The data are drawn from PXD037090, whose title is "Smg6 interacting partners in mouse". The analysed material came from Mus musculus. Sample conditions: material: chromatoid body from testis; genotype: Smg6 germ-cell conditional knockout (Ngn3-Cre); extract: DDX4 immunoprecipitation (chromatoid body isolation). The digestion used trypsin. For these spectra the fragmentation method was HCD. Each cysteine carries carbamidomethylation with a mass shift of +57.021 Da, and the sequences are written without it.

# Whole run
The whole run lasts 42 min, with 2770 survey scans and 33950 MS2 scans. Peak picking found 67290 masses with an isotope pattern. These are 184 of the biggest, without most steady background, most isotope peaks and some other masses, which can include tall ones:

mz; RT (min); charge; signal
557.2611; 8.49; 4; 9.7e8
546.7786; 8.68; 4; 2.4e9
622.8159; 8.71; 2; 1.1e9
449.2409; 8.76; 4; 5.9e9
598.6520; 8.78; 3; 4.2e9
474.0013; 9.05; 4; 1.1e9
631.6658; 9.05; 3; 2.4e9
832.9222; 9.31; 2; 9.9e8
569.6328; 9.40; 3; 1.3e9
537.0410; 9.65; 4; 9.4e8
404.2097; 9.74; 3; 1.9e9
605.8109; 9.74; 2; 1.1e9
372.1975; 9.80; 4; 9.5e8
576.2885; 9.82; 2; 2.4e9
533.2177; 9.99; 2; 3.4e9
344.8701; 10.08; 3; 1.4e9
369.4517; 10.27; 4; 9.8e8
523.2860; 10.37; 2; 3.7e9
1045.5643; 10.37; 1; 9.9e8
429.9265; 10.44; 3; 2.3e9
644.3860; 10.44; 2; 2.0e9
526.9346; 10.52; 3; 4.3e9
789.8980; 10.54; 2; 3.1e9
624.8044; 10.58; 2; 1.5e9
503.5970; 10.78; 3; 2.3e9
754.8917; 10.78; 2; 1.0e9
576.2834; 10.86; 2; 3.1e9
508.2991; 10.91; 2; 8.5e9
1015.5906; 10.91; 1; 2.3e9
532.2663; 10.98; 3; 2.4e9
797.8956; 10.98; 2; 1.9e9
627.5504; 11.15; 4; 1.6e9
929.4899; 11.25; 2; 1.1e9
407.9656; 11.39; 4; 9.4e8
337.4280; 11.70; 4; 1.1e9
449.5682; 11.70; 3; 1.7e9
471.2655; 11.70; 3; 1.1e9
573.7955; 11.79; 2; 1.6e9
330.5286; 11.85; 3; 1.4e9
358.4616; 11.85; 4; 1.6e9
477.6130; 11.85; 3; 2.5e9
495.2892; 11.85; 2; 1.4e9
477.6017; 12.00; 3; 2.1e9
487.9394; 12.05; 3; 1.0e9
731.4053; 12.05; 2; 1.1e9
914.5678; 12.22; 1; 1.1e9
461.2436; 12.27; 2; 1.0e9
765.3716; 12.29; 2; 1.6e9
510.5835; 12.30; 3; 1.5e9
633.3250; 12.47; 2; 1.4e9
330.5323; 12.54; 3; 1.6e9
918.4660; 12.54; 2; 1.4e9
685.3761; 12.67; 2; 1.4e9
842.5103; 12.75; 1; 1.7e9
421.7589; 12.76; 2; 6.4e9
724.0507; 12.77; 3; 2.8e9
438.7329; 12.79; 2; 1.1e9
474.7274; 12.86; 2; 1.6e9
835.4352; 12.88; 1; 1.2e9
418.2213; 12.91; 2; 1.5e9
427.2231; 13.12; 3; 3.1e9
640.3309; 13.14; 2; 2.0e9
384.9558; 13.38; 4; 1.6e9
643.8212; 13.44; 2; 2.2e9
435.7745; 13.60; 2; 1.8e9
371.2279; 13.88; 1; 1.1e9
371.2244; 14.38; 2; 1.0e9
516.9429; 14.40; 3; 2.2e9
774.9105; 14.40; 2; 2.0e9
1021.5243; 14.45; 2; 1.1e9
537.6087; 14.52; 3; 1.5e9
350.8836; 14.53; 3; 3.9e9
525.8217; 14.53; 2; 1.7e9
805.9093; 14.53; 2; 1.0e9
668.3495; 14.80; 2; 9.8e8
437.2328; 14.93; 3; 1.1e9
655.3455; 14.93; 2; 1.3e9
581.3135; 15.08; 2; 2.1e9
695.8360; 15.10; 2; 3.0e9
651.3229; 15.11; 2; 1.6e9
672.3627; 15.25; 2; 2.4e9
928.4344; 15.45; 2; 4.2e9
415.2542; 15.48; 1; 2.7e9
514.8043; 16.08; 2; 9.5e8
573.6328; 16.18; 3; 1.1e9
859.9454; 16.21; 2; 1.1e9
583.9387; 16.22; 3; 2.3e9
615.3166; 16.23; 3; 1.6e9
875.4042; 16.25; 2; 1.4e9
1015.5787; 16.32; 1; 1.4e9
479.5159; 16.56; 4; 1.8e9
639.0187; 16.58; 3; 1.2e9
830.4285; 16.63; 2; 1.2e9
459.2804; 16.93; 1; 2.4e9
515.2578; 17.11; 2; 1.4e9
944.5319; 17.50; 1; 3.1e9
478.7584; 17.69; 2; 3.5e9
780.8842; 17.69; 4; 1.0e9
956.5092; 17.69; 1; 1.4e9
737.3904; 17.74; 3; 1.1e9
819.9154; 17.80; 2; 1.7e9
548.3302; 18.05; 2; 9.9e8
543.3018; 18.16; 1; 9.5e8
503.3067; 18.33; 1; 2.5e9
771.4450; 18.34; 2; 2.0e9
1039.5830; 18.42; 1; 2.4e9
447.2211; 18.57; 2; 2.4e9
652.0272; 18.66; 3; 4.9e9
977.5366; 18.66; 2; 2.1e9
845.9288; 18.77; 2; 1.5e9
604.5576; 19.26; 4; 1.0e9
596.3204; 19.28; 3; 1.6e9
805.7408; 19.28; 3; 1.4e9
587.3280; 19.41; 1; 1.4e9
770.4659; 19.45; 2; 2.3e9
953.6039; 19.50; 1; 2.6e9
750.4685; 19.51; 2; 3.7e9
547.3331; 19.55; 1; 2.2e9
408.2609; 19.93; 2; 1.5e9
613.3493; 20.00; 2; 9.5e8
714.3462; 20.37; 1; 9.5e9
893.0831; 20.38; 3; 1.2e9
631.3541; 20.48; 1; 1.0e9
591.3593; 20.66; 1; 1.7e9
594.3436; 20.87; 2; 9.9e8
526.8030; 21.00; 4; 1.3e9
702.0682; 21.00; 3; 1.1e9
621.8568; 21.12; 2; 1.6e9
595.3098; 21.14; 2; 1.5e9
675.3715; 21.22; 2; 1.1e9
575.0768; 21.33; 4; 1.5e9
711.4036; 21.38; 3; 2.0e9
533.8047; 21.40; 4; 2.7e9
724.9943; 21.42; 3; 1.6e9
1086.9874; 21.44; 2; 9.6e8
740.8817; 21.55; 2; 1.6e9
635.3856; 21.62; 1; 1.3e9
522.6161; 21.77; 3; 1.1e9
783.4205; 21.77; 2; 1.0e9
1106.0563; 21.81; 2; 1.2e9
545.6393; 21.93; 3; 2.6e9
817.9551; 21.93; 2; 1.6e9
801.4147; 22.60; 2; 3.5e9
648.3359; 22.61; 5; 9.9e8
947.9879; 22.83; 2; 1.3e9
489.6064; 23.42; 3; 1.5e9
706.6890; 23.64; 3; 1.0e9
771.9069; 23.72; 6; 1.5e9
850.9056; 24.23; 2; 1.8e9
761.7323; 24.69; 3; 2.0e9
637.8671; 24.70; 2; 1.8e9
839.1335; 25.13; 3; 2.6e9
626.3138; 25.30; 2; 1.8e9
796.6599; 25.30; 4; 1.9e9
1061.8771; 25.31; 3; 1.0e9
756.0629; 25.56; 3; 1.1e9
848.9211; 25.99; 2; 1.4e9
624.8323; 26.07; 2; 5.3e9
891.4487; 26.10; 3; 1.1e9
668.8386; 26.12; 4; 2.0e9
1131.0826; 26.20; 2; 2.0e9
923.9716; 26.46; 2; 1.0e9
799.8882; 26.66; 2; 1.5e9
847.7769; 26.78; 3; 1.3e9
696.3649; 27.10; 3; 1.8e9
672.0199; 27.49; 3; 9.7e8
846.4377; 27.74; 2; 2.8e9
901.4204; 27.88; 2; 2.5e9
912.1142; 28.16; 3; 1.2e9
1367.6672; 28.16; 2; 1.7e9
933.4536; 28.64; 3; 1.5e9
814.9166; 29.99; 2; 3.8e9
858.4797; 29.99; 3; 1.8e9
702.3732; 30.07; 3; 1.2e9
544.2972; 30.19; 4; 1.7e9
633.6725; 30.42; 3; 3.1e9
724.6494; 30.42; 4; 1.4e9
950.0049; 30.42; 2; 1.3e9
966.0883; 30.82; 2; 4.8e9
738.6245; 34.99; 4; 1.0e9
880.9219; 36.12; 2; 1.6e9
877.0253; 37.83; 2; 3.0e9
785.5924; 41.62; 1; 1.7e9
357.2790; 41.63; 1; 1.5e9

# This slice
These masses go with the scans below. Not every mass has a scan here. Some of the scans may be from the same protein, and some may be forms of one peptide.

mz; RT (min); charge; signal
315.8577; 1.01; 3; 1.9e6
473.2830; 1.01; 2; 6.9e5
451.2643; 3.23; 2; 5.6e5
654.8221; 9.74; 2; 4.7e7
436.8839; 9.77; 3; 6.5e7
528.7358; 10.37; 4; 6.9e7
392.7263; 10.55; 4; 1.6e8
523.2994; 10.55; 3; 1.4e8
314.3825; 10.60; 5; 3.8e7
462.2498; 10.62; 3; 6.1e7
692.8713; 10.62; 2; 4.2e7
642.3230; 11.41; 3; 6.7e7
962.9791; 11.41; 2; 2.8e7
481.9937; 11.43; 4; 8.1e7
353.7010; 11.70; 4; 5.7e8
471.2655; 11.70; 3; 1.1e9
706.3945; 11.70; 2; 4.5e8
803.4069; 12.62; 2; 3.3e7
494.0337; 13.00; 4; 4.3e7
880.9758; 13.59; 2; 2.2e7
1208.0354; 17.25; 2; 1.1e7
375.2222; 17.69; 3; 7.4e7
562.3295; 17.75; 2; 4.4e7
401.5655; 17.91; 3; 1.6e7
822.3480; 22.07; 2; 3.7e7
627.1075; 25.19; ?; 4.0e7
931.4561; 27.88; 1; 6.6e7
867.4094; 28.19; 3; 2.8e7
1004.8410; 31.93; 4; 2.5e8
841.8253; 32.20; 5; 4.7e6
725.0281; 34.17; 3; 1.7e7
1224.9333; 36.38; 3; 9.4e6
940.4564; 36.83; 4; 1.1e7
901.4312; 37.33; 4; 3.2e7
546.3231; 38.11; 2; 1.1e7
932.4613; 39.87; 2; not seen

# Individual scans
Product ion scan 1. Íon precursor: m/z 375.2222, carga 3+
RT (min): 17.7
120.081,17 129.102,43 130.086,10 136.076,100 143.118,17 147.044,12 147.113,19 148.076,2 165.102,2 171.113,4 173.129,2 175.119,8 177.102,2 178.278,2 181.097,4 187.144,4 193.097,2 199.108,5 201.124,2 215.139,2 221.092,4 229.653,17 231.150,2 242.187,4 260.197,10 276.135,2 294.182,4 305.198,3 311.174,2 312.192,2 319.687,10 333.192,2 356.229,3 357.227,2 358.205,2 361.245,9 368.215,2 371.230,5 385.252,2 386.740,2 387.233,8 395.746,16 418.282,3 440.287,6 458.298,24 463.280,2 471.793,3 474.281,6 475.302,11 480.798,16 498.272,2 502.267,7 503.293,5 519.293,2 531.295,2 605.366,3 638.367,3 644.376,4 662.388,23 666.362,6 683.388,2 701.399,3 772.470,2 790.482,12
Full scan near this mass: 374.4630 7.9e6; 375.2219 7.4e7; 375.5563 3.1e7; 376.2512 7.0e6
Matches: {"YGIKGFPTIK": "99%"}
Source protein: Protein disulfide-isomerase A6 (Pdia6, Q922R8)
What each peak is: [(120.081, "immonium F"), (129.102, "y1-H2O"), (130.086, "y1-NH3"), (136.076, "immonium Y"), (143.118, "internal GI-CO"), (147.113, "y1"), (171.113, "internal GI"), (181.097, "internal PT-H2O"), (187.144, "internal TI-CO"), (193.097, "a2"), (199.108, "internal PT"), (215.139, "internal TI"), (221.092, "b2"), (229.653, "y4(2+)"), (242.187, "y2-H2O"), (260.197, "y2"), (294.182, "y5-H2O(2+)"), (312.192, "internal PTI"), (333.192, "internal KGF"), (356.229, "internal GIKG"), (361.245, "y3"), (386.740, "y7-H2O(2+)"), (387.233, "y7-NH3(2+)"), (395.746, "y7(2+)"), (440.287, "y4-H2O"), (458.298, "y4"), (471.793, "y9-H2O(2+)"), (480.798, "y9(2+)"), (502.267, "b5-NH3"), (519.293, "b5"), (605.366, "y5"), (638.367, "a6"), (644.376, "y6-H2O"), (662.388, "y6"), (666.362, "b6"), (772.470, "y7-H2O"), (790.482, "y7")]

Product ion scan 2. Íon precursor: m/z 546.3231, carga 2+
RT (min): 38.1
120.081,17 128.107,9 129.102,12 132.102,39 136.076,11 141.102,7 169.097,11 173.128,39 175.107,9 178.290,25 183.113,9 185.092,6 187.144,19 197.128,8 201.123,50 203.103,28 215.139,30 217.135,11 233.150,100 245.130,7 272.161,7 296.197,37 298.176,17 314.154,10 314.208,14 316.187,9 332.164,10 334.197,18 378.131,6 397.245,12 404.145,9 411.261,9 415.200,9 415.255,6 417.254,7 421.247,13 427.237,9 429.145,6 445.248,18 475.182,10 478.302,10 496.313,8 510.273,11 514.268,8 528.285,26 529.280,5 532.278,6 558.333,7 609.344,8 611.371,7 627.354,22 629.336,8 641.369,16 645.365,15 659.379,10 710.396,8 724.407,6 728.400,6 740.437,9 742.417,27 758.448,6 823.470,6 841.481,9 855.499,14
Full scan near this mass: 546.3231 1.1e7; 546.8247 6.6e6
Matches: {"VTIMSLLTTL": "99%"}
Source protein: Isoform Short of Serine/arginine-rich splicing factor 3 (Srsf3, P84104-2)
What each peak is: [(132.102, "y1"), (173.128, "a2"), (175.107, "internal TT-CO"), (183.113, "b2-H2O"), (185.092, "internal TT-H2O"), (201.123, "b2"), (203.103, "internal TT"), (215.139, "y2-H2O"), (217.135, "internal IM-CO"), (233.150, "y2"), (245.130, "internal IM"), (296.197, "b3-H2O"), (314.154, "internal IMS-H2O"), (314.208, "b3"), (316.187, "y3-H2O"), (332.164, "internal IMS"), (334.197, "y3"), (415.255, "internal SLLT"), (417.254, "a4"), (427.237, "b4-H2O"), (445.248, "b4"), (514.268, "b5-H2O"), (532.278, "b5"), (627.354, "b6-H2O"), (645.365, "b6"), (740.437, "b7-H2O"), (758.448, "b7"), (841.481, "b8-H2O")]

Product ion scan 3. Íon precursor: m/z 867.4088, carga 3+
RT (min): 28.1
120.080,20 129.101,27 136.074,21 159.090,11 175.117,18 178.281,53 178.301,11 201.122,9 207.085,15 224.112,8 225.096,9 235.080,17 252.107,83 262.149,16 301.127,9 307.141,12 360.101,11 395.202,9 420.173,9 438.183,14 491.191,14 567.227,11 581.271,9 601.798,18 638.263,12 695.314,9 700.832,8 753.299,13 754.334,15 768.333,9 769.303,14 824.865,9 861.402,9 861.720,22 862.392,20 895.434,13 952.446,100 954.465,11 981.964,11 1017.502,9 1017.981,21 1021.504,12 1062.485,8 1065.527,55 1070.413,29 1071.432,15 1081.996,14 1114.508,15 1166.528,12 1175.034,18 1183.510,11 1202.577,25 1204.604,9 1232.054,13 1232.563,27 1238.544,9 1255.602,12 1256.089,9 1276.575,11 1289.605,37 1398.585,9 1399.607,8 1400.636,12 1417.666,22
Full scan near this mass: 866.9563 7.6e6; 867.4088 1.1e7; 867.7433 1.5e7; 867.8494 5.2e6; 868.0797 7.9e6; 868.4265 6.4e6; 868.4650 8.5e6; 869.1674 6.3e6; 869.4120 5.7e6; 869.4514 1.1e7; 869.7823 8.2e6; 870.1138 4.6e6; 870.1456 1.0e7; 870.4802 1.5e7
Matches: {"HNWEAMTEAIQSHIGSLNWGYR": "99%"}
Source protein: Thioredoxin reductase 3 (Txnrd3, Q99MD6)
What each peak is: [(136.074, "immonium Y"), (159.090, "immonium W"), (175.117, "y1"), (201.122, "internal SL"), (207.085, "internal SH-H2O"), (224.112, "a2"), (225.096, "internal SH"), (235.080, "b2-NH3"), (252.107, "b2"), (301.127, "internal NW"), (395.202, "y3"), (420.173, "b3-H2O"), (438.183, "b3"), (491.191, "b8-H2O(2+)"), (567.227, "b4"), (581.271, "y4"), (601.798, "y10(2+)"), (638.263, "b5"), (695.314, "y5"), (700.832, "y12-NH3(2+)"), (768.333, "b13(2+)"), (769.303, "b6"), (824.865, "b14(2+)"), (861.402, "p-H2O(3+)"), (861.720, "p-NH3(3+)"), (895.434, "y7"), (952.446, "y8"), (981.964, "y17(2+)"), (1017.502, "y18(2+)"), (1065.527, "y9"), (1070.413, "b9"), (1081.996, "y19(2+)"), (1166.528, "y20-NH3(2+)"), (1175.034, "y20(2+)"), (1183.510, "b10"), (1202.577, "y10"), (1232.054, "y21(2+)"), (1232.563, "y21(2+) isotope"), (1289.605, "y11"), (1398.585, "b12"), (1400.636, "y12-NH3"), (1417.666, "y12")]

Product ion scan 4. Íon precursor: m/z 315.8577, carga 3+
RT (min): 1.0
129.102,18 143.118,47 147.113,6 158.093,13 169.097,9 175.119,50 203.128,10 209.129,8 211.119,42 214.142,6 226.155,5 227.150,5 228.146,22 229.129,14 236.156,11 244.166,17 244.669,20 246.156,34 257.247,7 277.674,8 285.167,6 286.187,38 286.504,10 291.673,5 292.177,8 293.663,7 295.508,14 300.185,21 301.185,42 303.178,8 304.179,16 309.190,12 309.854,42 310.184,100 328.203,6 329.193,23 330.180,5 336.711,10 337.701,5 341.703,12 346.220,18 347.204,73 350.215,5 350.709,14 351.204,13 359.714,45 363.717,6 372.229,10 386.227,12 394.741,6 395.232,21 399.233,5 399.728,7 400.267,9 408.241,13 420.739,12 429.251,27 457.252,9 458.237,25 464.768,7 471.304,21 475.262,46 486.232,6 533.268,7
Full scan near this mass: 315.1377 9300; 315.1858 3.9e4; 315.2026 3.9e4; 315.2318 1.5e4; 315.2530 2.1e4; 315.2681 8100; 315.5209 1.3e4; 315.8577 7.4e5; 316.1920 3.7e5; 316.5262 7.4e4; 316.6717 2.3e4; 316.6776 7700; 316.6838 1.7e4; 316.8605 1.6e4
Matches: {"ARTK(me)QTAR": "90%"}
Source protein: Histone H3.1 (H3c1, P68433) (or a close relative)
What each peak is: [(158.093, "y1-NH3"), (175.119, "y1"), (211.119, "b2-NH3"), (226.155, "internal TK(me)-H2O"), (227.150, "b4-H2O(2+)"), (228.146, "b2"), (229.129, "y2-NH3"), (236.156, "b4(2+)"), (244.166, "internal TK(me)"), (246.156, "y2"), (291.673, "b5-NH3(2+)"), (292.177, "y7(3+)"), (300.185, "b5(2+)"), (309.190, "y5(2+)"), (309.854, "p-H2O(3+)"), (310.184, "p-NH3(3+)"), (329.193, "b3"), (330.180, "y3-NH3"), (341.703, "b6-H2O(2+)"), (347.204, "y3"), (350.709, "b6(2+)"), (351.204, "y6-NH3(2+)"), (359.714, "y6(2+)"), (386.227, "b7(2+)"), (400.267, "internal RTK(me)"), (429.251, "y7-NH3(2+)"), (457.252, "y4-H2O"), (458.237, "y4-NH3"), (471.304, "b4"), (475.262, "y4")]

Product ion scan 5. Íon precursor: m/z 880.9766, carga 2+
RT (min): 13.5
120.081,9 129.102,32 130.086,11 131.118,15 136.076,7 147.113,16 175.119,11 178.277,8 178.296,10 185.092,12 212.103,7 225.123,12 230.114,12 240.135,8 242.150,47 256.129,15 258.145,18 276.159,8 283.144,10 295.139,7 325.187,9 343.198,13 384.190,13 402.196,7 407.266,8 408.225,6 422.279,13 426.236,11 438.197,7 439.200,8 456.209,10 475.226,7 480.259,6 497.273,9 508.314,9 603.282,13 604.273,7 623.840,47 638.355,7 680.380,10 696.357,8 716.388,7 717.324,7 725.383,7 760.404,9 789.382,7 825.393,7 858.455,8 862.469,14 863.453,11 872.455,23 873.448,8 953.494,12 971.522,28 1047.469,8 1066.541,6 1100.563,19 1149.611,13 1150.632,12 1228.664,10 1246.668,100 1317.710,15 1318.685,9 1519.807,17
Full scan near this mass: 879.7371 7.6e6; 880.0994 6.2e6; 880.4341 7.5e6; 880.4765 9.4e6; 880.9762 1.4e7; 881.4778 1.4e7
Matches: {"IQTTAPPVKESSFVEK": "99%"}
Source protein: NADPH--cytochrome P450 reductase (Por, P37040)
What each peak is: [(120.081, "immonium F"), (129.102, "y1-H2O"), (130.086, "y1-NH3"), (147.113, "y1"), (212.103, "internal QT-H2O"), (225.123, "b2-NH3"), (230.114, "internal QT"), (242.150, "b2"), (258.145, "y2-H2O"), (276.159, "y2"), (325.187, "b3-H2O"), (343.198, "b3"), (402.196, "internal QTTA"), (422.279, "internal PPVK"), (426.236, "b4-H2O"), (497.273, "b5-H2O"), (623.840, "y11(2+)"), (638.355, "internal PPVKES"), (696.357, "y6"), (760.404, "y14(2+)"), (825.393, "y7"), (872.455, "p-NH3(2+)"), (953.494, "y8"), (1149.611, "y10"), (1228.664, "y11-H2O"), (1246.668, "y11"), (1317.710, "y12"), (1519.807, "y14")]

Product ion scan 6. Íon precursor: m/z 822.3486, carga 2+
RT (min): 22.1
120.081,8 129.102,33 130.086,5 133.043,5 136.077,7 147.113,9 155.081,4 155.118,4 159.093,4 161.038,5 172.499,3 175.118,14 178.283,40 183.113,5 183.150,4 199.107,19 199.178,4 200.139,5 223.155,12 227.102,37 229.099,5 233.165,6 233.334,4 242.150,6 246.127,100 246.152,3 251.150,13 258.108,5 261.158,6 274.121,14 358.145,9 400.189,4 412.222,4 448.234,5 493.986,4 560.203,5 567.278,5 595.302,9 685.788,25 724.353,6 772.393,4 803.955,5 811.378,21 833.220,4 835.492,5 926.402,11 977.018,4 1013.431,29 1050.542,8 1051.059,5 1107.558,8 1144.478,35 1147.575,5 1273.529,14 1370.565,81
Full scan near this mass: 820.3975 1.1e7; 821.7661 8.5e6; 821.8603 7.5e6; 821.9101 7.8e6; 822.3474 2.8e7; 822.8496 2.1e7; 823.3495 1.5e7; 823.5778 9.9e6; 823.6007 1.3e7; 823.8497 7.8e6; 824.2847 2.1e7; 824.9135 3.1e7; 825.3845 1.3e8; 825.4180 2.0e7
Matches: {"CIPEMSDSEFCIR": "99%"}
Source protein: Proteasome assembly chaperone 2 (Psmg2, Q9EST4)
What each peak is: [(120.081, "immonium F"), (133.043, "a1"), (175.118, "y1"), (199.107, "internal PE-CO"), (227.102, "internal PE"), (246.127, "a2"), (274.121, "b2"), (358.145, "internal PEM"), (448.234, "y3"), (560.203, "internal PEMSD"), (595.302, "y4"), (685.788, "y11(2+)"), (724.353, "y5"), (811.378, "y6"), (926.402, "y7"), (1013.431, "y8"), (1144.478, "y9"), (1273.529, "y10"), (1370.565, "y11")]

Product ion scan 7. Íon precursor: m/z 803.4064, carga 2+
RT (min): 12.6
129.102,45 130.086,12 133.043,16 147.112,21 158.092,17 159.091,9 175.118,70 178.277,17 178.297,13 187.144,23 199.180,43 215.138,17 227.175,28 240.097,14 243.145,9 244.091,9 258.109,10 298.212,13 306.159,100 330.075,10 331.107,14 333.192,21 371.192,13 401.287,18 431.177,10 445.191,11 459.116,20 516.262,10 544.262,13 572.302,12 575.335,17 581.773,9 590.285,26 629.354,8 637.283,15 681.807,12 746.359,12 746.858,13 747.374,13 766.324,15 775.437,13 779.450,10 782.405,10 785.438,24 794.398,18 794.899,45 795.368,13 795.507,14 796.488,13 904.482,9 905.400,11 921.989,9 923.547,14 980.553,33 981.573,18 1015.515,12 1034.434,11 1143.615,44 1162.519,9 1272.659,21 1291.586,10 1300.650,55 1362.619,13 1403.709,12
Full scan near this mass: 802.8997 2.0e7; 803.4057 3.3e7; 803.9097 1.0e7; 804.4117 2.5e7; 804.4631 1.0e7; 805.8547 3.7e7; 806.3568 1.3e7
Matches: {"LLAEKEREMAEMR": "90%"}
Source protein: Prelamin-A/C (Lmna, P48678)
What each peak is: [(158.092, "y1-NH3"), (175.118, "y1"), (199.180, "a2"), (227.175, "b2"), (298.212, "b3"), (306.159, "y2"), (581.773, "y9-NH3(2+)"), (590.285, "y9(2+)"), (637.283, "y5"), (681.807, "y11-NH3(2+)"), (746.858, "y12(2+)"), (766.324, "y6"), (794.398, "p-H2O(2+)"), (794.899, "p-NH3(2+)"), (905.400, "y7-NH3"), (1034.434, "y8-NH3"), (1162.519, "y9-NH3"), (1272.659, "a11"), (1291.586, "y10-NH3"), (1300.650, "b11"), (1362.619, "y11-NH3")]

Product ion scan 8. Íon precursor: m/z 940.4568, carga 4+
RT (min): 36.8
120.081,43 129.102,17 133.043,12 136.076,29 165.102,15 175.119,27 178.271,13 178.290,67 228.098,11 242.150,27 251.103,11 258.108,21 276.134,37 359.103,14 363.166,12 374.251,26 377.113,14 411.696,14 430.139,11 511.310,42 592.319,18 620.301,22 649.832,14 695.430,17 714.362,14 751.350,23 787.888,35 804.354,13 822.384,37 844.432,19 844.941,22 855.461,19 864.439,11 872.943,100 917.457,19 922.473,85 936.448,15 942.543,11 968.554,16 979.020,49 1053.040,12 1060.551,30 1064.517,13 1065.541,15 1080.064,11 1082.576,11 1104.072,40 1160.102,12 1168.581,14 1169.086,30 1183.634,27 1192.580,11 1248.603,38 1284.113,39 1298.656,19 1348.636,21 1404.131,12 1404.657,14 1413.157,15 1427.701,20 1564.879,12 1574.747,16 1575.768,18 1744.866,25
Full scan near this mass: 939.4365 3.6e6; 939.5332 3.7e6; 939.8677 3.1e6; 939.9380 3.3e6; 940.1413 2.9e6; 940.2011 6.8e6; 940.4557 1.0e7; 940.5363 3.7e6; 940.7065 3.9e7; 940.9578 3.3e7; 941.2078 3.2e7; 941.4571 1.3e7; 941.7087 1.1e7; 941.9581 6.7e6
Matches: {"FQSSAVMALQEACESYLVGLFEDTNLCAIHAKR": "99%"}
Source protein: a variant or close relative of Histone H3.1 (H3c1, P68433)
What each peak is: [(120.081, "immonium F"), (133.043, "immonium C(cam)"), (136.076, "immonium Y"), (175.119, "y1"), (242.150, "internal LQ"), (251.103, "internal SY"), (258.108, "internal QE"), (276.134, "b2"), (359.103, "internal CES-H2O"), (363.166, "b3"), (374.251, "y3"), (377.113, "internal CES"), (511.310, "y4"), (592.319, "y10(2+)"), (620.301, "b6"), (649.832, "y11(2+)"), (695.430, "y6"), (714.362, "y12(2+)"), (751.350, "b7"), (787.888, "y13(2+)"), (822.384, "b8"), (844.432, "y14(2+)"), (844.941, "y14(2+) isotope"), (855.461, "y7"), (864.439, "y15-NH3(2+)"), (872.943, "y15(2+)"), (917.457, "b9-H2O"), (922.473, "y16(2+)"), (968.554, "y8"), (979.020, "y17(2+)"), (1060.551, "y18(2+)"), (1065.541, "y9-NH3"), (1082.576, "y9"), (1104.072, "y19(2+)"), (1168.581, "y20(2+)"), (1169.086, "y20(2+) isotope"), (1183.634, "y10"), (1192.580, "b11"), (1248.603, "y21(2+)"), (1284.113, "y22(2+)"), (1298.656, "y11"), (1348.636, "y23(2+)"), (1427.701, "y12"), (1574.747, "y13"), (1744.866, "y15")]

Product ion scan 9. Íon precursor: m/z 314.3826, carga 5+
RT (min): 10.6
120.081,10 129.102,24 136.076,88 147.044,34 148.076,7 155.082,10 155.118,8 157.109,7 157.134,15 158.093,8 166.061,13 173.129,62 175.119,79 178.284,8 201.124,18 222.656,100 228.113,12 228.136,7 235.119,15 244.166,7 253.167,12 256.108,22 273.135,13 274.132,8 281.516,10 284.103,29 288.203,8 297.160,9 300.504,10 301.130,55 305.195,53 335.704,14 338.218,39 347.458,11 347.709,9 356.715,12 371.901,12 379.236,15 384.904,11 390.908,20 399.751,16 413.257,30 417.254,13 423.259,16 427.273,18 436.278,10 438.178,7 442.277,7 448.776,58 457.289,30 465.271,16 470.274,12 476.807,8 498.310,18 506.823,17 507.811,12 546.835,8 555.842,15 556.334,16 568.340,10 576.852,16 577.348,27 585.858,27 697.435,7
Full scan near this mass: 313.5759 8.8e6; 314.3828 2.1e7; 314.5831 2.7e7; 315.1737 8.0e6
Matches: {"YHPGTVALREIRR": "99%"}
Source protein: a variant or close relative of Histone H3.1 (H3c1, P68433)
What each peak is: [(136.076, "immonium Y"), (155.082, "internal PG"), (157.109, "y1-H2O"), (158.093, "y1-NH3"), (173.129, "internal TV-CO"), (175.119, "y1"), (201.124, "internal TV"), (222.656, "y3(2+)"), (235.119, "internal HP"), (273.135, "a2"), (281.516, "y6(3+)"), (301.130, "b2"), (305.195, "y7(3+)"), (338.218, "y8(3+)"), (356.715, "y5-NH3(2+)"), (371.901, "y9(3+)"), (390.908, "y10(3+)"), (413.257, "y6-NH3(2+)"), (423.259, "y11(3+)"), (448.776, "y7-NH3(2+)"), (457.289, "y7(2+)"), (470.274, "internal ALRE"), (498.310, "y8-NH3(2+)"), (506.823, "y8(2+)"), (576.852, "y10-H2O(2+)"), (577.348, "y10-NH3(2+)"), (585.858, "y10(2+)")]

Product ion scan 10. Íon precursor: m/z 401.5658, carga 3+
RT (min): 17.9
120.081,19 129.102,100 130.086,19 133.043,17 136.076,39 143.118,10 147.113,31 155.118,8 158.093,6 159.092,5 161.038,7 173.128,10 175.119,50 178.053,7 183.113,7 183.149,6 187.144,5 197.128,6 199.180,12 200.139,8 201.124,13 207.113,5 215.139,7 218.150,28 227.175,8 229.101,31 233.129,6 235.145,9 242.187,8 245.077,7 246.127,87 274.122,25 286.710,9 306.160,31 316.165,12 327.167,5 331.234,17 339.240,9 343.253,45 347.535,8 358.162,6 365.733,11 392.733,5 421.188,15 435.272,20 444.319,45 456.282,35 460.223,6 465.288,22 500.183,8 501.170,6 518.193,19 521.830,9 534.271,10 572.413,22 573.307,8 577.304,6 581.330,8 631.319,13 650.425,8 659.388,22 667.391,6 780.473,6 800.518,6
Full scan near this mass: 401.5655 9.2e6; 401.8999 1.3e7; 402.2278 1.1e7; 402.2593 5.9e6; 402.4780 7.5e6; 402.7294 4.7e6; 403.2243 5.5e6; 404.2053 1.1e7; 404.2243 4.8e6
Matches: {"CIEDLKLLAK": "99%"}
Source protein: ATP synthase peripheral stalk subunit b, mitochondrial (Atp5pb, Q9CQQ7)
What each peak is: [(129.102, "y1-H2O"), (130.086, "y1-NH3"), (133.043, "a1"), (147.113, "y1"), (199.180, "internal LL-CO"), (200.139, "y2-H2O"), (201.124, "y2-NH3"), (218.150, "y2"), (227.175, "internal LL"), (242.187, "internal LK"), (245.077, "internal ED"), (246.127, "a2"), (274.122, "b2"), (286.710, "y5(2+)"), (331.234, "y3"), (343.253, "y6(2+)"), (358.162, "internal IED"), (444.319, "y4"), (456.282, "y8-H2O(2+)"), (465.288, "y8(2+)"), (500.183, "b4-H2O"), (518.193, "b4"), (521.830, "y9(2+)"), (572.413, "y5"), (800.518, "y7")]

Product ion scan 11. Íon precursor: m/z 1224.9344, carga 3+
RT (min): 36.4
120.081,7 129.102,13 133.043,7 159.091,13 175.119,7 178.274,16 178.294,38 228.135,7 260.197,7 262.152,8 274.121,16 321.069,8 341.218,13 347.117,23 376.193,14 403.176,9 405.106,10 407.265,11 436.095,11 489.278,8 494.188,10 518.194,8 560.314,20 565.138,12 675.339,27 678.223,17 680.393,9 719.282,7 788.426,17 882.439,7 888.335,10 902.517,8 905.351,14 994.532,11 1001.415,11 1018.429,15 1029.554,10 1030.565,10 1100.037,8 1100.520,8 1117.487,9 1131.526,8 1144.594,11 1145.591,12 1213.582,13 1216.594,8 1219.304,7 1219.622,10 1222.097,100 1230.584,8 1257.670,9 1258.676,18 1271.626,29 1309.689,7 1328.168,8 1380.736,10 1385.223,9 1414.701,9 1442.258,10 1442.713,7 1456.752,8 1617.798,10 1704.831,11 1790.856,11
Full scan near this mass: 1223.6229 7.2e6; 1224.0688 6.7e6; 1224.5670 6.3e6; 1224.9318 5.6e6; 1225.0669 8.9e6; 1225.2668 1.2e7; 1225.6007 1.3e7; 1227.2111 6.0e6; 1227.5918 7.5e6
Matches: {"ICCDELNLLVPFCNAETDKATTLQWTTAFLK": "90%"}
Source protein: Tcfl5 protein (Tcfl5, Q32NY8)
What each peak is: [(120.081, "immonium F"), (129.102, "y1-H2O"), (133.043, "immonium C(cam)"), (159.091, "immonium W"), (260.197, "y2"), (274.121, "b2"), (341.218, "internal LNL"), (405.106, "internal CDE"), (407.265, "y3"), (436.095, "internal CCD"), (565.138, "internal CCDE"), (678.223, "b5"), (680.393, "y6"), (719.282, "internal PFCNAE"), (888.335, "b7-NH3"), (905.351, "b7"), (994.532, "y8"), (1001.415, "b8-NH3"), (1018.429, "b8"), (1100.037, "y19(2+)"), (1131.526, "b9"), (1222.097, "y21(2+)"), (1230.584, "b10"), (1271.626, "y22(2+)"), (1328.168, "y23(2+)"), (1380.736, "y12")]

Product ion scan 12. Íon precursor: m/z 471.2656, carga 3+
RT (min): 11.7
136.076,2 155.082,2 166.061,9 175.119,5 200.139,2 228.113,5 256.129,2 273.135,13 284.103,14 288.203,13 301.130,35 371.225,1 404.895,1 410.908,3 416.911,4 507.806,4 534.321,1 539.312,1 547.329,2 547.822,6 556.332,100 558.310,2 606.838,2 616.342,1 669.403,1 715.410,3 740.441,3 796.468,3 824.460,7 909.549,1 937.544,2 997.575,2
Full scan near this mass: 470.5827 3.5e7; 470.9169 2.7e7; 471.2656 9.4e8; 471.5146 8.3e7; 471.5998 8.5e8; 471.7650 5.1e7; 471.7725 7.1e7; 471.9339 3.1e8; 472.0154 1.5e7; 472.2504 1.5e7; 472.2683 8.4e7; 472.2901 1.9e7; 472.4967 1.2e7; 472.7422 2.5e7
Against scan 9, the neutral mass is about 156.10 Da lighter. The peaks in common include scan 9's b2 and y1. Moved by the same mass, divided by the ion's charge: scan 9's y10(2+) to 507.806 (y9(2+) here), y11(3+) to 371.225 (y10(3+) here).
Matches: {"YHPGTVALREIR": "90%"}
Source protein: a variant or close relative of Histone H3.1 (H3c1, P68433)
What each peak is: [(136.076, "immonium Y"), (155.082, "internal PG"), (175.119, "y1"), (256.129, "internal PGT"), (273.135, "a2"), (288.203, "y2"), (301.130, "b2"), (371.225, "y10(3+)"), (416.911, "y11(3+)"), (507.806, "y9(2+)"), (547.329, "y10-H2O(2+)"), (547.822, "y10-NH3(2+)"), (556.332, "y10(2+)"), (669.403, "y5-NH3"), (740.441, "y6-NH3"), (997.575, "y9-NH3")]

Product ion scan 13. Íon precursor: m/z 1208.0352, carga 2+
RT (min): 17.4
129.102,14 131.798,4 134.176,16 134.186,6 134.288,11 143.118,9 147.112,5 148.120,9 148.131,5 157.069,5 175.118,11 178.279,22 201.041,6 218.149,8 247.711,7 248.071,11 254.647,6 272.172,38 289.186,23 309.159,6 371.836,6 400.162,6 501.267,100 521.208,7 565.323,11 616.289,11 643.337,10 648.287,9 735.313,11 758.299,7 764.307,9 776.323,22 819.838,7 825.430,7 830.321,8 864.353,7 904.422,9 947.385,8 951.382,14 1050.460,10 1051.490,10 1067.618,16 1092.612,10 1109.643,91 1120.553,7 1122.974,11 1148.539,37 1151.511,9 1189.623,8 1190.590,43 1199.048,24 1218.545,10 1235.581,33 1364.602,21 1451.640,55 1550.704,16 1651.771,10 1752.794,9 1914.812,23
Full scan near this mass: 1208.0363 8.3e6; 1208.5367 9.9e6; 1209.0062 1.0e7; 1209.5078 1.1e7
Matches: {"GISCMNTTVSESPFKCDPDAAK": "99%"}
Source protein: Inorganic pyrophosphatase (Ppa1, Q9D819)
What each peak is: [(129.102, "y1-H2O"), (143.118, "a2"), (147.112, "y1"), (218.149, "y2"), (248.071, "internal SC"), (289.186, "y3"), (400.162, "b4-H2O"), (501.267, "y5"), (616.289, "y6"), (758.299, "y7-H2O"), (764.307, "b7"), (776.323, "y7"), (904.422, "y8"), (947.385, "b9-NH3"), (1051.490, "y9"), (1122.974, "y20(2+)"), (1148.539, "y10"), (1199.048, "p-H2O(2+)"), (1218.545, "y11-NH3"), (1235.581, "y11"), (1364.602, "b13"), (1451.640, "y13"), (1550.704, "y14"), (1651.771, "y15"), (1752.794, "y16"), (1914.812, "b17")]

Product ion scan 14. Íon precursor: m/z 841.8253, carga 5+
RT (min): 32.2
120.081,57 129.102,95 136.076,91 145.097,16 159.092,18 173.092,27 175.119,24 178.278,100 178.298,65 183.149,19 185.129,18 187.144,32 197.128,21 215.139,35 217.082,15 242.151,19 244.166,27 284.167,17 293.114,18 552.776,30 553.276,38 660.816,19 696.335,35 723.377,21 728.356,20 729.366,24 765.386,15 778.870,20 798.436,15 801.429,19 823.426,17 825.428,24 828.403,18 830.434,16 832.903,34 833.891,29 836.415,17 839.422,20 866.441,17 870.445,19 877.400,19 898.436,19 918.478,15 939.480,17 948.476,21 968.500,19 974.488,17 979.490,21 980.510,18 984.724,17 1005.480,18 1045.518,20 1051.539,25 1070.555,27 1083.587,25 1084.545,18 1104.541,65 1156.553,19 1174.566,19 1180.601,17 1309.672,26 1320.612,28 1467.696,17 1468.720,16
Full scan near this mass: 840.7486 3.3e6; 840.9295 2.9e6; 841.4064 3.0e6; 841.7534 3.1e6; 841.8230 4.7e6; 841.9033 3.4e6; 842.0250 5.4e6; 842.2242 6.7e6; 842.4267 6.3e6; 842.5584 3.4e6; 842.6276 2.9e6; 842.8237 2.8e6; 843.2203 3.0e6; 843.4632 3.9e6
Matches: {"TALTYYLDITNPPRTNVLYELAQYASEPSEQEHLHK": "60%"}
Source protein: NADPH--cytochrome P450 reductase (Por, P37040), if the peptide is right
What each peak is: [(129.102, "y1-H2O"), (136.076, "immonium Y"), (145.097, "a2"), (173.092, "b2"), (284.167, "y2"), (552.776, "y9(2+)"), (553.276, "y9(2+) isotope"), (660.816, "y11(2+)"), (696.335, "y12(2+)"), (801.429, "b14-H2O(2+)"), (832.903, "y14-H2O(2+)"), (877.400, "y15(2+)"), (979.490, "y25(3+)"), (1104.541, "y9"), (1320.612, "y11"), (1468.720, "y25(2+)")]

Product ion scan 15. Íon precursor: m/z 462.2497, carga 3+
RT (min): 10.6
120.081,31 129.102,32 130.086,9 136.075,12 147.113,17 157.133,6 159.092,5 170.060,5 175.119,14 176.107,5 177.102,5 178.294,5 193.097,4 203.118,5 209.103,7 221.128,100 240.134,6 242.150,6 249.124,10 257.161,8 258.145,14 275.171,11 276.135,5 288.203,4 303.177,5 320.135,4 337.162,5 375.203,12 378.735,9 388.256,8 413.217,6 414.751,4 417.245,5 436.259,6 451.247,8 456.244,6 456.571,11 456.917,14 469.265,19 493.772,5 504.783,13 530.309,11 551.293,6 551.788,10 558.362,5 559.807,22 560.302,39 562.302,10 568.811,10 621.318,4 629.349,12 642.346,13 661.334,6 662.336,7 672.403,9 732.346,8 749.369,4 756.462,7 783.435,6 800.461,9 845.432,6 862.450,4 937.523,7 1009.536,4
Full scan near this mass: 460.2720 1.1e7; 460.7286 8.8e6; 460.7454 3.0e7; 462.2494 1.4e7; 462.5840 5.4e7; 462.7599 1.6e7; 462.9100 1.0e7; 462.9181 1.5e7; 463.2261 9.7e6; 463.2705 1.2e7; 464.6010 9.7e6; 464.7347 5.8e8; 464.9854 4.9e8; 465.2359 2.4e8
Matches: {"TFQAHQNGLLQK": "99%"}
Source protein: Thioredoxin reductase 3 (Txnrd3, Q99MD6)
What each peak is: [(120.081, "immonium F"), (129.102, "y1-H2O"), (130.086, "y1-NH3"), (147.113, "y1"), (209.103, "internal AH"), (221.128, "a2"), (242.150, "internal LQ"), (249.124, "b2"), (257.161, "y2-H2O"), (258.145, "y2-NH3"), (275.171, "y2"), (276.135, "internal FQ"), (337.162, "internal QAH"), (388.256, "y3"), (413.217, "internal QNGL"), (456.244, "p-H2O(3+)"), (456.571, "p-NH3(3+)"), (469.265, "y8(2+)"), (504.783, "y9(2+)"), (558.362, "y5"), (560.302, "y10-NH3(2+)"), (568.811, "y10(2+)"), (642.346, "y11(2+)"), (672.403, "y6"), (783.435, "y7-NH3"), (800.461, "y7"), (937.523, "y8")]

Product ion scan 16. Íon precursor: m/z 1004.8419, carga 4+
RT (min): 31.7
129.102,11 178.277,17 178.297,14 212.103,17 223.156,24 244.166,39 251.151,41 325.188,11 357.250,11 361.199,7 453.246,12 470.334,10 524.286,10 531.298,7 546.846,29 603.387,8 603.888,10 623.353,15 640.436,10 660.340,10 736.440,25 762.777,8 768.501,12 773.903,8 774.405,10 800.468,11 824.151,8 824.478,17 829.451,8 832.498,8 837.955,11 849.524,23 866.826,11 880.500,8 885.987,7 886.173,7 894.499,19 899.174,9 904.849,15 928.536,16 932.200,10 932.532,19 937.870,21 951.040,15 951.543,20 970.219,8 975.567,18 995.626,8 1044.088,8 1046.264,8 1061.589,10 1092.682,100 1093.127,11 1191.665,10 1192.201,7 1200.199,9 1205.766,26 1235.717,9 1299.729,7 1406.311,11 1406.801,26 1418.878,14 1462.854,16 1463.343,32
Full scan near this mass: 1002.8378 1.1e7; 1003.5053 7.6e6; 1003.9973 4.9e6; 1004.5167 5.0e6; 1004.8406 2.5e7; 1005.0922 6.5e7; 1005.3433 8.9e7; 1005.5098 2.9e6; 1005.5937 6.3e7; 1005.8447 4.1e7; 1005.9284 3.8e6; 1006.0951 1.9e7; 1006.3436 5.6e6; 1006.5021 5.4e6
Matches: unidentified

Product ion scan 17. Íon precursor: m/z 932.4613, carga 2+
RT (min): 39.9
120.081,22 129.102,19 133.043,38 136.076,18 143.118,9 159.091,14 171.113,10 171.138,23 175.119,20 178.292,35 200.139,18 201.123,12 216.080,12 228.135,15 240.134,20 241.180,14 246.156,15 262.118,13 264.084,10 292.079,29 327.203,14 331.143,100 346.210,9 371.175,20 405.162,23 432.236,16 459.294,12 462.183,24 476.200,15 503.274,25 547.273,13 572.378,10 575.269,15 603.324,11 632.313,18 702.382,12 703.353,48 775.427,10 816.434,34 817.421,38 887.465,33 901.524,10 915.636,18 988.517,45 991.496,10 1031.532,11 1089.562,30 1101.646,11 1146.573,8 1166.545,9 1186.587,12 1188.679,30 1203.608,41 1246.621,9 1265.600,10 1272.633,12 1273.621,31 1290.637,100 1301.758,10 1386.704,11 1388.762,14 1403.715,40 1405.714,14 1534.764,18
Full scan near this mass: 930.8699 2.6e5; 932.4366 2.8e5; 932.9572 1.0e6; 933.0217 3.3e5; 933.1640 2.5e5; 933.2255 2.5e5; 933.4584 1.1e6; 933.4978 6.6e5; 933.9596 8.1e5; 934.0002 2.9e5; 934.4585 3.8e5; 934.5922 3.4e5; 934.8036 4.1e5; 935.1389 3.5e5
Matches: none found
Seems to contain ions of: AVCMLSNTTAIAEAWAR (2+, m/z 932.95): b2 171.113, y1 175.119, y2 246.156, b3 331.143, y3 432.236, b4 462.183, y4 503.274, b5 575.269, y5 632.313, y6 703.353, y7 816.434, y9 988.517, y10 1089.562, y11 1203.608, y12 1290.637, y14 1534.764

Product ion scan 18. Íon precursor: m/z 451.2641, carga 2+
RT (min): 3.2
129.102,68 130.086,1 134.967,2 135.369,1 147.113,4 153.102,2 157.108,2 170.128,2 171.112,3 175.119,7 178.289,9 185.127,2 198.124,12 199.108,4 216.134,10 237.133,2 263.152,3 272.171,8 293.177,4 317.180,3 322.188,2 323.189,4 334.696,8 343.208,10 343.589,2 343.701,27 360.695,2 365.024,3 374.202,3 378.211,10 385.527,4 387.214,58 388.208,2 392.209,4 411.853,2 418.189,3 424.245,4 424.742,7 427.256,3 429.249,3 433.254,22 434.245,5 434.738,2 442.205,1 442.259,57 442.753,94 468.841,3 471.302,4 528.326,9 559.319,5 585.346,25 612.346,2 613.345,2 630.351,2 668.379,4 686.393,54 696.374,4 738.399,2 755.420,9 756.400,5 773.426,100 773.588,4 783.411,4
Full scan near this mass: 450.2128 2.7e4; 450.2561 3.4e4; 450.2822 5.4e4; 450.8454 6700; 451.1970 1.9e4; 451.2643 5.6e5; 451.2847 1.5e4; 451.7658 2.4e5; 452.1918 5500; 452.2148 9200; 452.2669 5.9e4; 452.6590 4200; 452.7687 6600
Matches: {"KSTGGKAPR": "99%"}
Source protein: Histone H3.1 (H3c1, P68433) (or a close relative)
What each peak is: [(157.108, "y1-H2O"), (175.119, "y1"), (198.124, "b2-H2O"), (199.108, "b2-NH3"), (216.134, "b2"), (272.171, "y2"), (293.177, "y6(2+)"), (317.180, "b3"), (334.696, "y7-H2O(2+)"), (343.208, "y3"), (343.701, "y7(2+)"), (374.202, "b4"), (378.211, "y8-H2O(2+)"), (387.214, "y8(2+)"), (442.259, "p-H2O(2+)"), (442.753, "p-NH3(2+)"), (471.302, "y4"), (528.326, "y5"), (559.319, "b6"), (585.346, "y6"), (612.346, "b7-H2O"), (630.351, "b7"), (668.379, "y7-H2O"), (686.393, "y7"), (755.420, "y8-H2O"), (756.400, "y8-NH3"), (773.426, "y8")]

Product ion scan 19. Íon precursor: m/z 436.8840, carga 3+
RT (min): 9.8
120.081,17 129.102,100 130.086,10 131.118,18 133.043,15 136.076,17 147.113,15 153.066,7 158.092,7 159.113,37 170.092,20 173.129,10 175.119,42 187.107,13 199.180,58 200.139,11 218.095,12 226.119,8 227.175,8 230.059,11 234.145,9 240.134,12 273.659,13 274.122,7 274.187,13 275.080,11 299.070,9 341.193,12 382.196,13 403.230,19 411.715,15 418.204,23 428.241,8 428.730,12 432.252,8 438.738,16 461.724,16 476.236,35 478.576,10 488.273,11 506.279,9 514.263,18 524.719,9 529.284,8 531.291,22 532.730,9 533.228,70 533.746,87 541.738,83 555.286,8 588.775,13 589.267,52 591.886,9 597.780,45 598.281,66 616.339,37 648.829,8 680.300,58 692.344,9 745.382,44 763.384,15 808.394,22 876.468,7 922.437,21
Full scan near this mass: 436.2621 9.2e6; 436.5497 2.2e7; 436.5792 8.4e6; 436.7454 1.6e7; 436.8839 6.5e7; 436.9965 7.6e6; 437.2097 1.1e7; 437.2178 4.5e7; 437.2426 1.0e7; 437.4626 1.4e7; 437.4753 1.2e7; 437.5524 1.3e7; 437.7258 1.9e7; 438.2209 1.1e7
Matches: {"IICNKFDNER": "99%"}
Source protein: Thioredoxin reductase 3 (Txnrd3, Q99MD6)
What each peak is: [(120.081, "immonium F"), (133.043, "immonium C(cam)"), (158.092, "y1-NH3"), (175.119, "y1"), (199.180, "a2"), (227.175, "b2"), (418.204, "y3"), (461.724, "y7(2+)"), (532.730, "y8-H2O(2+)"), (533.228, "y4"), (541.738, "y8(2+)"), (598.281, "y9(2+)"), (680.300, "y5"), (808.394, "y6"), (922.437, "y7")]

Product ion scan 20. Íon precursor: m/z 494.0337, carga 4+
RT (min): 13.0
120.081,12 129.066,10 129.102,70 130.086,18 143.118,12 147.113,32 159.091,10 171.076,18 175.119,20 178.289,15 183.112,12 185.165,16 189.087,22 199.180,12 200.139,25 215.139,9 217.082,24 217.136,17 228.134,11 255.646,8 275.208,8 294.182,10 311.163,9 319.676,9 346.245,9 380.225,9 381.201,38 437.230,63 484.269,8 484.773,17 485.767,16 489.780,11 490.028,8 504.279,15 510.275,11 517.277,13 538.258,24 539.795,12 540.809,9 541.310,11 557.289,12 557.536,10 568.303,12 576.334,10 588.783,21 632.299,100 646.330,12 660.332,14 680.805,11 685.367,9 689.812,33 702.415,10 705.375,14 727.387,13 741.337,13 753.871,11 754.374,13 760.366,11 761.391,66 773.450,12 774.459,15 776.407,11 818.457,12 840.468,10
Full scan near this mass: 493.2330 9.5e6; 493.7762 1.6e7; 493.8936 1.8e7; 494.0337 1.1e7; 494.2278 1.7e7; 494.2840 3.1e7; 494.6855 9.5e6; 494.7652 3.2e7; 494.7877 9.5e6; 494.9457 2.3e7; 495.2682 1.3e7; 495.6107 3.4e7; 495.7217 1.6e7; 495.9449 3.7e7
Matches: {"KLMHQAALLGHALQDAKK": "90%"}
Source protein: Thioredoxin reductase 3 (Txnrd3, Q99MD6)
What each peak is: [(129.102, "y1-H2O"), (130.086, "y1-NH3"), (147.113, "y1"), (255.646, "b4(2+)"), (275.208, "y2"), (311.163, "b5-NH3(2+)"), (319.676, "b5(2+)"), (346.245, "y3"), (484.269, "y9(2+)"), (489.780, "p-NH3(4+)"), (490.028, "p-NH3(4+) isotope"), (540.809, "y10(2+)"), (541.310, "y10(2+) isotope"), (702.415, "y6"), (773.450, "y7")]

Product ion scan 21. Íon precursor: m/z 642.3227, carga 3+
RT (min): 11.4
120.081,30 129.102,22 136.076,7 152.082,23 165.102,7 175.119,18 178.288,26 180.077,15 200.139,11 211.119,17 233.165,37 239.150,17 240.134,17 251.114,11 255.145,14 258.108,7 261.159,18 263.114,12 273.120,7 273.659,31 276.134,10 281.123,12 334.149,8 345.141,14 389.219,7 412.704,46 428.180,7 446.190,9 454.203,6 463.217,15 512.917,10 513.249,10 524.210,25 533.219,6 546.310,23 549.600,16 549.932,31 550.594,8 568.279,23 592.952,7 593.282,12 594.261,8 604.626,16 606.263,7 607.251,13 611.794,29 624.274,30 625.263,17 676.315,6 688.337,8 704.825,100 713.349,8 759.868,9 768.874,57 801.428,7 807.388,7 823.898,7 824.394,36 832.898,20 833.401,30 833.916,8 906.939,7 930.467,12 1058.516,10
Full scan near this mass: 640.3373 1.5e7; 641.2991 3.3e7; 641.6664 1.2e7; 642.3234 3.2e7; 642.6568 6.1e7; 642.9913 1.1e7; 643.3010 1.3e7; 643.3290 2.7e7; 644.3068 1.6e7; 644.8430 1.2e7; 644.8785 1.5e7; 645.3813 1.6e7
Matches: {"IFQKGESPVDYDGGRTR": "99%"}
Source protein: Protein disulfide-isomerase A6 (Pdia6, Q922R8)
What each peak is: [(120.081, "immonium F"), (136.076, "immonium Y"), (175.119, "y1"), (233.165, "a2"), (261.159, "b2"), (273.659, "y5(2+)"), (276.134, "internal FQ"), (389.219, "b3"), (412.704, "y7(2+)"), (512.917, "y14(3+)"), (513.249, "y14(3+) isotope"), (546.310, "y5"), (568.279, "y10(2+)"), (604.626, "y16(3+)"), (611.794, "y11(2+)"), (676.315, "y12(2+)"), (704.825, "y13(2+)"), (759.868, "y14-H2O(2+)"), (768.874, "y14(2+)"), (823.898, "y15-H2O(2+)"), (824.394, "y7"), (832.898, "y15(2+)"), (833.401, "y15(2+) isotope")]

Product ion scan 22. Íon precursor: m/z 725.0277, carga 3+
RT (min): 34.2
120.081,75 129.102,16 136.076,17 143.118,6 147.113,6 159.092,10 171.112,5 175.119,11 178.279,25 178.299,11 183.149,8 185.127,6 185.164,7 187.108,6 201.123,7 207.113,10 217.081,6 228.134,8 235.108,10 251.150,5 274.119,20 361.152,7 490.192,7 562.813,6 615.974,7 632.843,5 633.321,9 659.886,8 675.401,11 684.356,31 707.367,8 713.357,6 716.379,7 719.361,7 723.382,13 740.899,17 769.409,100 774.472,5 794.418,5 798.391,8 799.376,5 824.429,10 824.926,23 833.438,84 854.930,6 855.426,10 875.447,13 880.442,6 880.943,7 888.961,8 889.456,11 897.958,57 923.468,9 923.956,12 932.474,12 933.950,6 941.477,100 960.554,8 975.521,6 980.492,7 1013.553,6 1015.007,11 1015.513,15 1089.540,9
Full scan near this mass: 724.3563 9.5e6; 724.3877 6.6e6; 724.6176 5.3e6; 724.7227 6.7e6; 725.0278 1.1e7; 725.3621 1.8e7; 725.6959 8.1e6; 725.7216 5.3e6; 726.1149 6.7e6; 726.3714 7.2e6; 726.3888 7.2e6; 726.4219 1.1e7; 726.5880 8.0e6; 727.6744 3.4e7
Matches: {"GSFSEQGINEFLRELSFGR": "99%"}
Source protein: Protein disulfide-isomerase A6 (Pdia6, Q922R8)
What each peak is: [(120.081, "immonium F"), (175.119, "y1"), (201.123, "internal LS"), (207.113, "internal SF-CO"), (217.081, "internal SE"), (235.108, "internal SF"), (274.119, "b3-H2O"), (361.152, "b4-H2O"), (490.192, "b5-H2O"), (562.813, "y9(2+)"), (684.356, "y11(2+)"), (740.899, "y12(2+)"), (769.409, "y13(2+)"), (824.429, "y14-H2O(2+)"), (824.926, "y14-NH3(2+)"), (833.438, "y14(2+)"), (888.961, "y15-H2O(2+)"), (889.456, "y15-H2O(2+) isotope"), (897.958, "y15(2+)"), (932.474, "y16-H2O(2+)"), (941.477, "y16(2+)"), (1015.007, "y17(2+)")]
Looks chimeric with: VAGMDVELTVEER (2+, m/z 724.36): b2 171.112, b3 228.134, y5 633.321, y7 875.447, b10 1015.513, y9 1089.540

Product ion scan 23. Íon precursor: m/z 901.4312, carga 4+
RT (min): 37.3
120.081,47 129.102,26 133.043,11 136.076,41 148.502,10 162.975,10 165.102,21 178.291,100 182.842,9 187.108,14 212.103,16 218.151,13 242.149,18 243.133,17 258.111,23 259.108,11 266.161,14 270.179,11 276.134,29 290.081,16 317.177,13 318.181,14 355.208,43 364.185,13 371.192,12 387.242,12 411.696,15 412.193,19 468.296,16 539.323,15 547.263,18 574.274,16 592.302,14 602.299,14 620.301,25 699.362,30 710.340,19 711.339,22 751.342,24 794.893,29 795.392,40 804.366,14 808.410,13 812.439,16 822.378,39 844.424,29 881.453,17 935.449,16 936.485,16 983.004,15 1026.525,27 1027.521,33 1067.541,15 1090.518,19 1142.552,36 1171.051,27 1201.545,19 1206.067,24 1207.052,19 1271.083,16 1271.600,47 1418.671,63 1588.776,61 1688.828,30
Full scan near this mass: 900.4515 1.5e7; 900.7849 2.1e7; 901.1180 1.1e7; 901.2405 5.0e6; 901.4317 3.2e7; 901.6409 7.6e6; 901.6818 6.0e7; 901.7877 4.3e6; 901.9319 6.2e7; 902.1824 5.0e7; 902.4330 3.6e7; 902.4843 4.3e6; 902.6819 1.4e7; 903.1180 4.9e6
Compared with scan 8, this peptide measures about 156.10 Da lighter. The peaks in common include that scan's b2, b6, b7 and b8. Moved by the same mass: scan 8's y3 to 218.151 (y2 here), y4 to 355.208 (y3 here), y6 to 539.323 (y5 here), y7 to 699.362 (y6 here), y8 to 812.439 (y7 here).
Matches: {"FQSSAVMALQEACESYLVGLFEDTNLCAIHAK": "99%"}
Source protein: a variant or close relative of Histone H3.1 (H3c1, P68433)
What each peak is: [(120.081, "immonium F"), (129.102, "y1-H2O"), (133.043, "immonium C(cam)"), (136.076, "immonium Y"), (218.151, "y2"), (242.149, "internal LQ"), (259.108, "b2-NH3"), (270.179, "internal LVG"), (276.134, "b2"), (290.081, "internal CE"), (318.181, "internal GLF"), (355.208, "y3"), (364.185, "internal SYL"), (371.192, "internal LQE"), (468.296, "y4"), (539.323, "y5"), (602.299, "b6-H2O"), (620.301, "b6"), (699.362, "y6"), (751.342, "b7"), (794.893, "y14(2+)"), (795.392, "y14(2+) isotope"), (804.366, "b8-H2O"), (812.439, "y7"), (822.378, "b8"), (844.424, "y15(2+)"), (935.449, "b9"), (1027.521, "y9"), (1090.518, "y19(2+)"), (1142.552, "y10"), (1206.067, "y21(2+)"), (1271.600, "y11"), (1418.671, "y12"), (1588.776, "y14")]

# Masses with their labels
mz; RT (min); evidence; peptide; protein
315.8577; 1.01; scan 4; ARTK(me)QTAR; H3c1 (or a close relative)
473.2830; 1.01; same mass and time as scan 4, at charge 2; ARTK(me)QTAR; H3c1 (or a close relative)
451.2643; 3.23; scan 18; KSTGGKAPR; H3c1 (or a close relative)
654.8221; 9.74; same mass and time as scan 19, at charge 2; IICNKFDNER; Txnrd3
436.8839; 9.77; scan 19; IICNKFDNER; Txnrd3
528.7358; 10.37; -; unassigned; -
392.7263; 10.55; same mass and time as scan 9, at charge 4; YHPGTVALREIRR; a variant or close relative of H3c1
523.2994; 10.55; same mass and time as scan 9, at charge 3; YHPGTVALREIRR; a variant or close relative of H3c1
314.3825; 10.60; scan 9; YHPGTVALREIRR; a variant or close relative of H3c1
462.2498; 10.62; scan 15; TFQAHQNGLLQK; Txnrd3
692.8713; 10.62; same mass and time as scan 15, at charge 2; TFQAHQNGLLQK; Txnrd3
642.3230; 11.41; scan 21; IFQKGESPVDYDGGRTR; Pdia6
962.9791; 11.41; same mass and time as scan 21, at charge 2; IFQKGESPVDYDGGRTR; Pdia6
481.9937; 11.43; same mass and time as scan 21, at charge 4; IFQKGESPVDYDGGRTR; Pdia6
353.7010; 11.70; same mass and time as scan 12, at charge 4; YHPGTVALREIR; a variant or close relative of H3c1
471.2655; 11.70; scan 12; YHPGTVALREIR; a variant or close relative of H3c1
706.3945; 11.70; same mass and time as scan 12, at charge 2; YHPGTVALREIR; a variant or close relative of H3c1
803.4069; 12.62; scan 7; LLAEKEREMAEMR; Lmna
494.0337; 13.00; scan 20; KLMHQAALLGHALQDAKK; Txnrd3
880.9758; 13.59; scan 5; IQTTAPPVKESSFVEK; Por
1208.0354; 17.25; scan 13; GISCMNTTVSESPFKCDPDAAK; Ppa1
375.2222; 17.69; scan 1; YGIKGFPTIK; Pdia6
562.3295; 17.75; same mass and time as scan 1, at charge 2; YGIKGFPTIK; Pdia6
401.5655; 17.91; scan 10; CIEDLKLLAK; Atp5pb
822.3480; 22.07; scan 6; CIPEMSDSEFCIR; Psmg2
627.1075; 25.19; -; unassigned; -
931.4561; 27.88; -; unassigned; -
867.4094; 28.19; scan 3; HNWEAMTEAIQSHIGSLNWGYR; Txnrd3
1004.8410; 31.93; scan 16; unassigned; -
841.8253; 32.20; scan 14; TALTYYLDITNPPRTNVLYELAQYASEPSEQEHLHK (uncertain); Por, if the peptide is right
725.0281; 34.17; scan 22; GSFSEQGINEFLRELSFGR; Pdia6
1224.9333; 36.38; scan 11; ICCDELNLLVPFCNAETDKATTLQWTTAFLK; Tcfl5
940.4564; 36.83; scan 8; FQSSAVMALQEACESYLVGLFEDTNLCAIHAKR; a variant or close relative of H3c1
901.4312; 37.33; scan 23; FQSSAVMALQEACESYLVGLFEDTNLCAIHAK; a variant or close relative of H3c1
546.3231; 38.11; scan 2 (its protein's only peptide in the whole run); VTIMSLLTTL; Srsf3 (rests on one peptide)
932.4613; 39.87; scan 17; unassigned; -

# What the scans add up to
- Scans 1, 21 and 22: 3 peptides of Protein disulfide-isomerase A6 (Pdia6, Q922R8). These scans cover residues 232-258 and 374-392 of its 440 residues.
- Scans 3, 15, 19 and 20: 4 peptides of Thioredoxin reductase 3 (Txnrd3, Q99MD6). These scans cover residues 145-156, 221-238, 249-270 and 578-587 of its 652 residues.
- Scans 4, 8, 9, 12, 18 and 23: 6 peptides of Histone H3.1 (H3c1, P68433) or of its close relatives.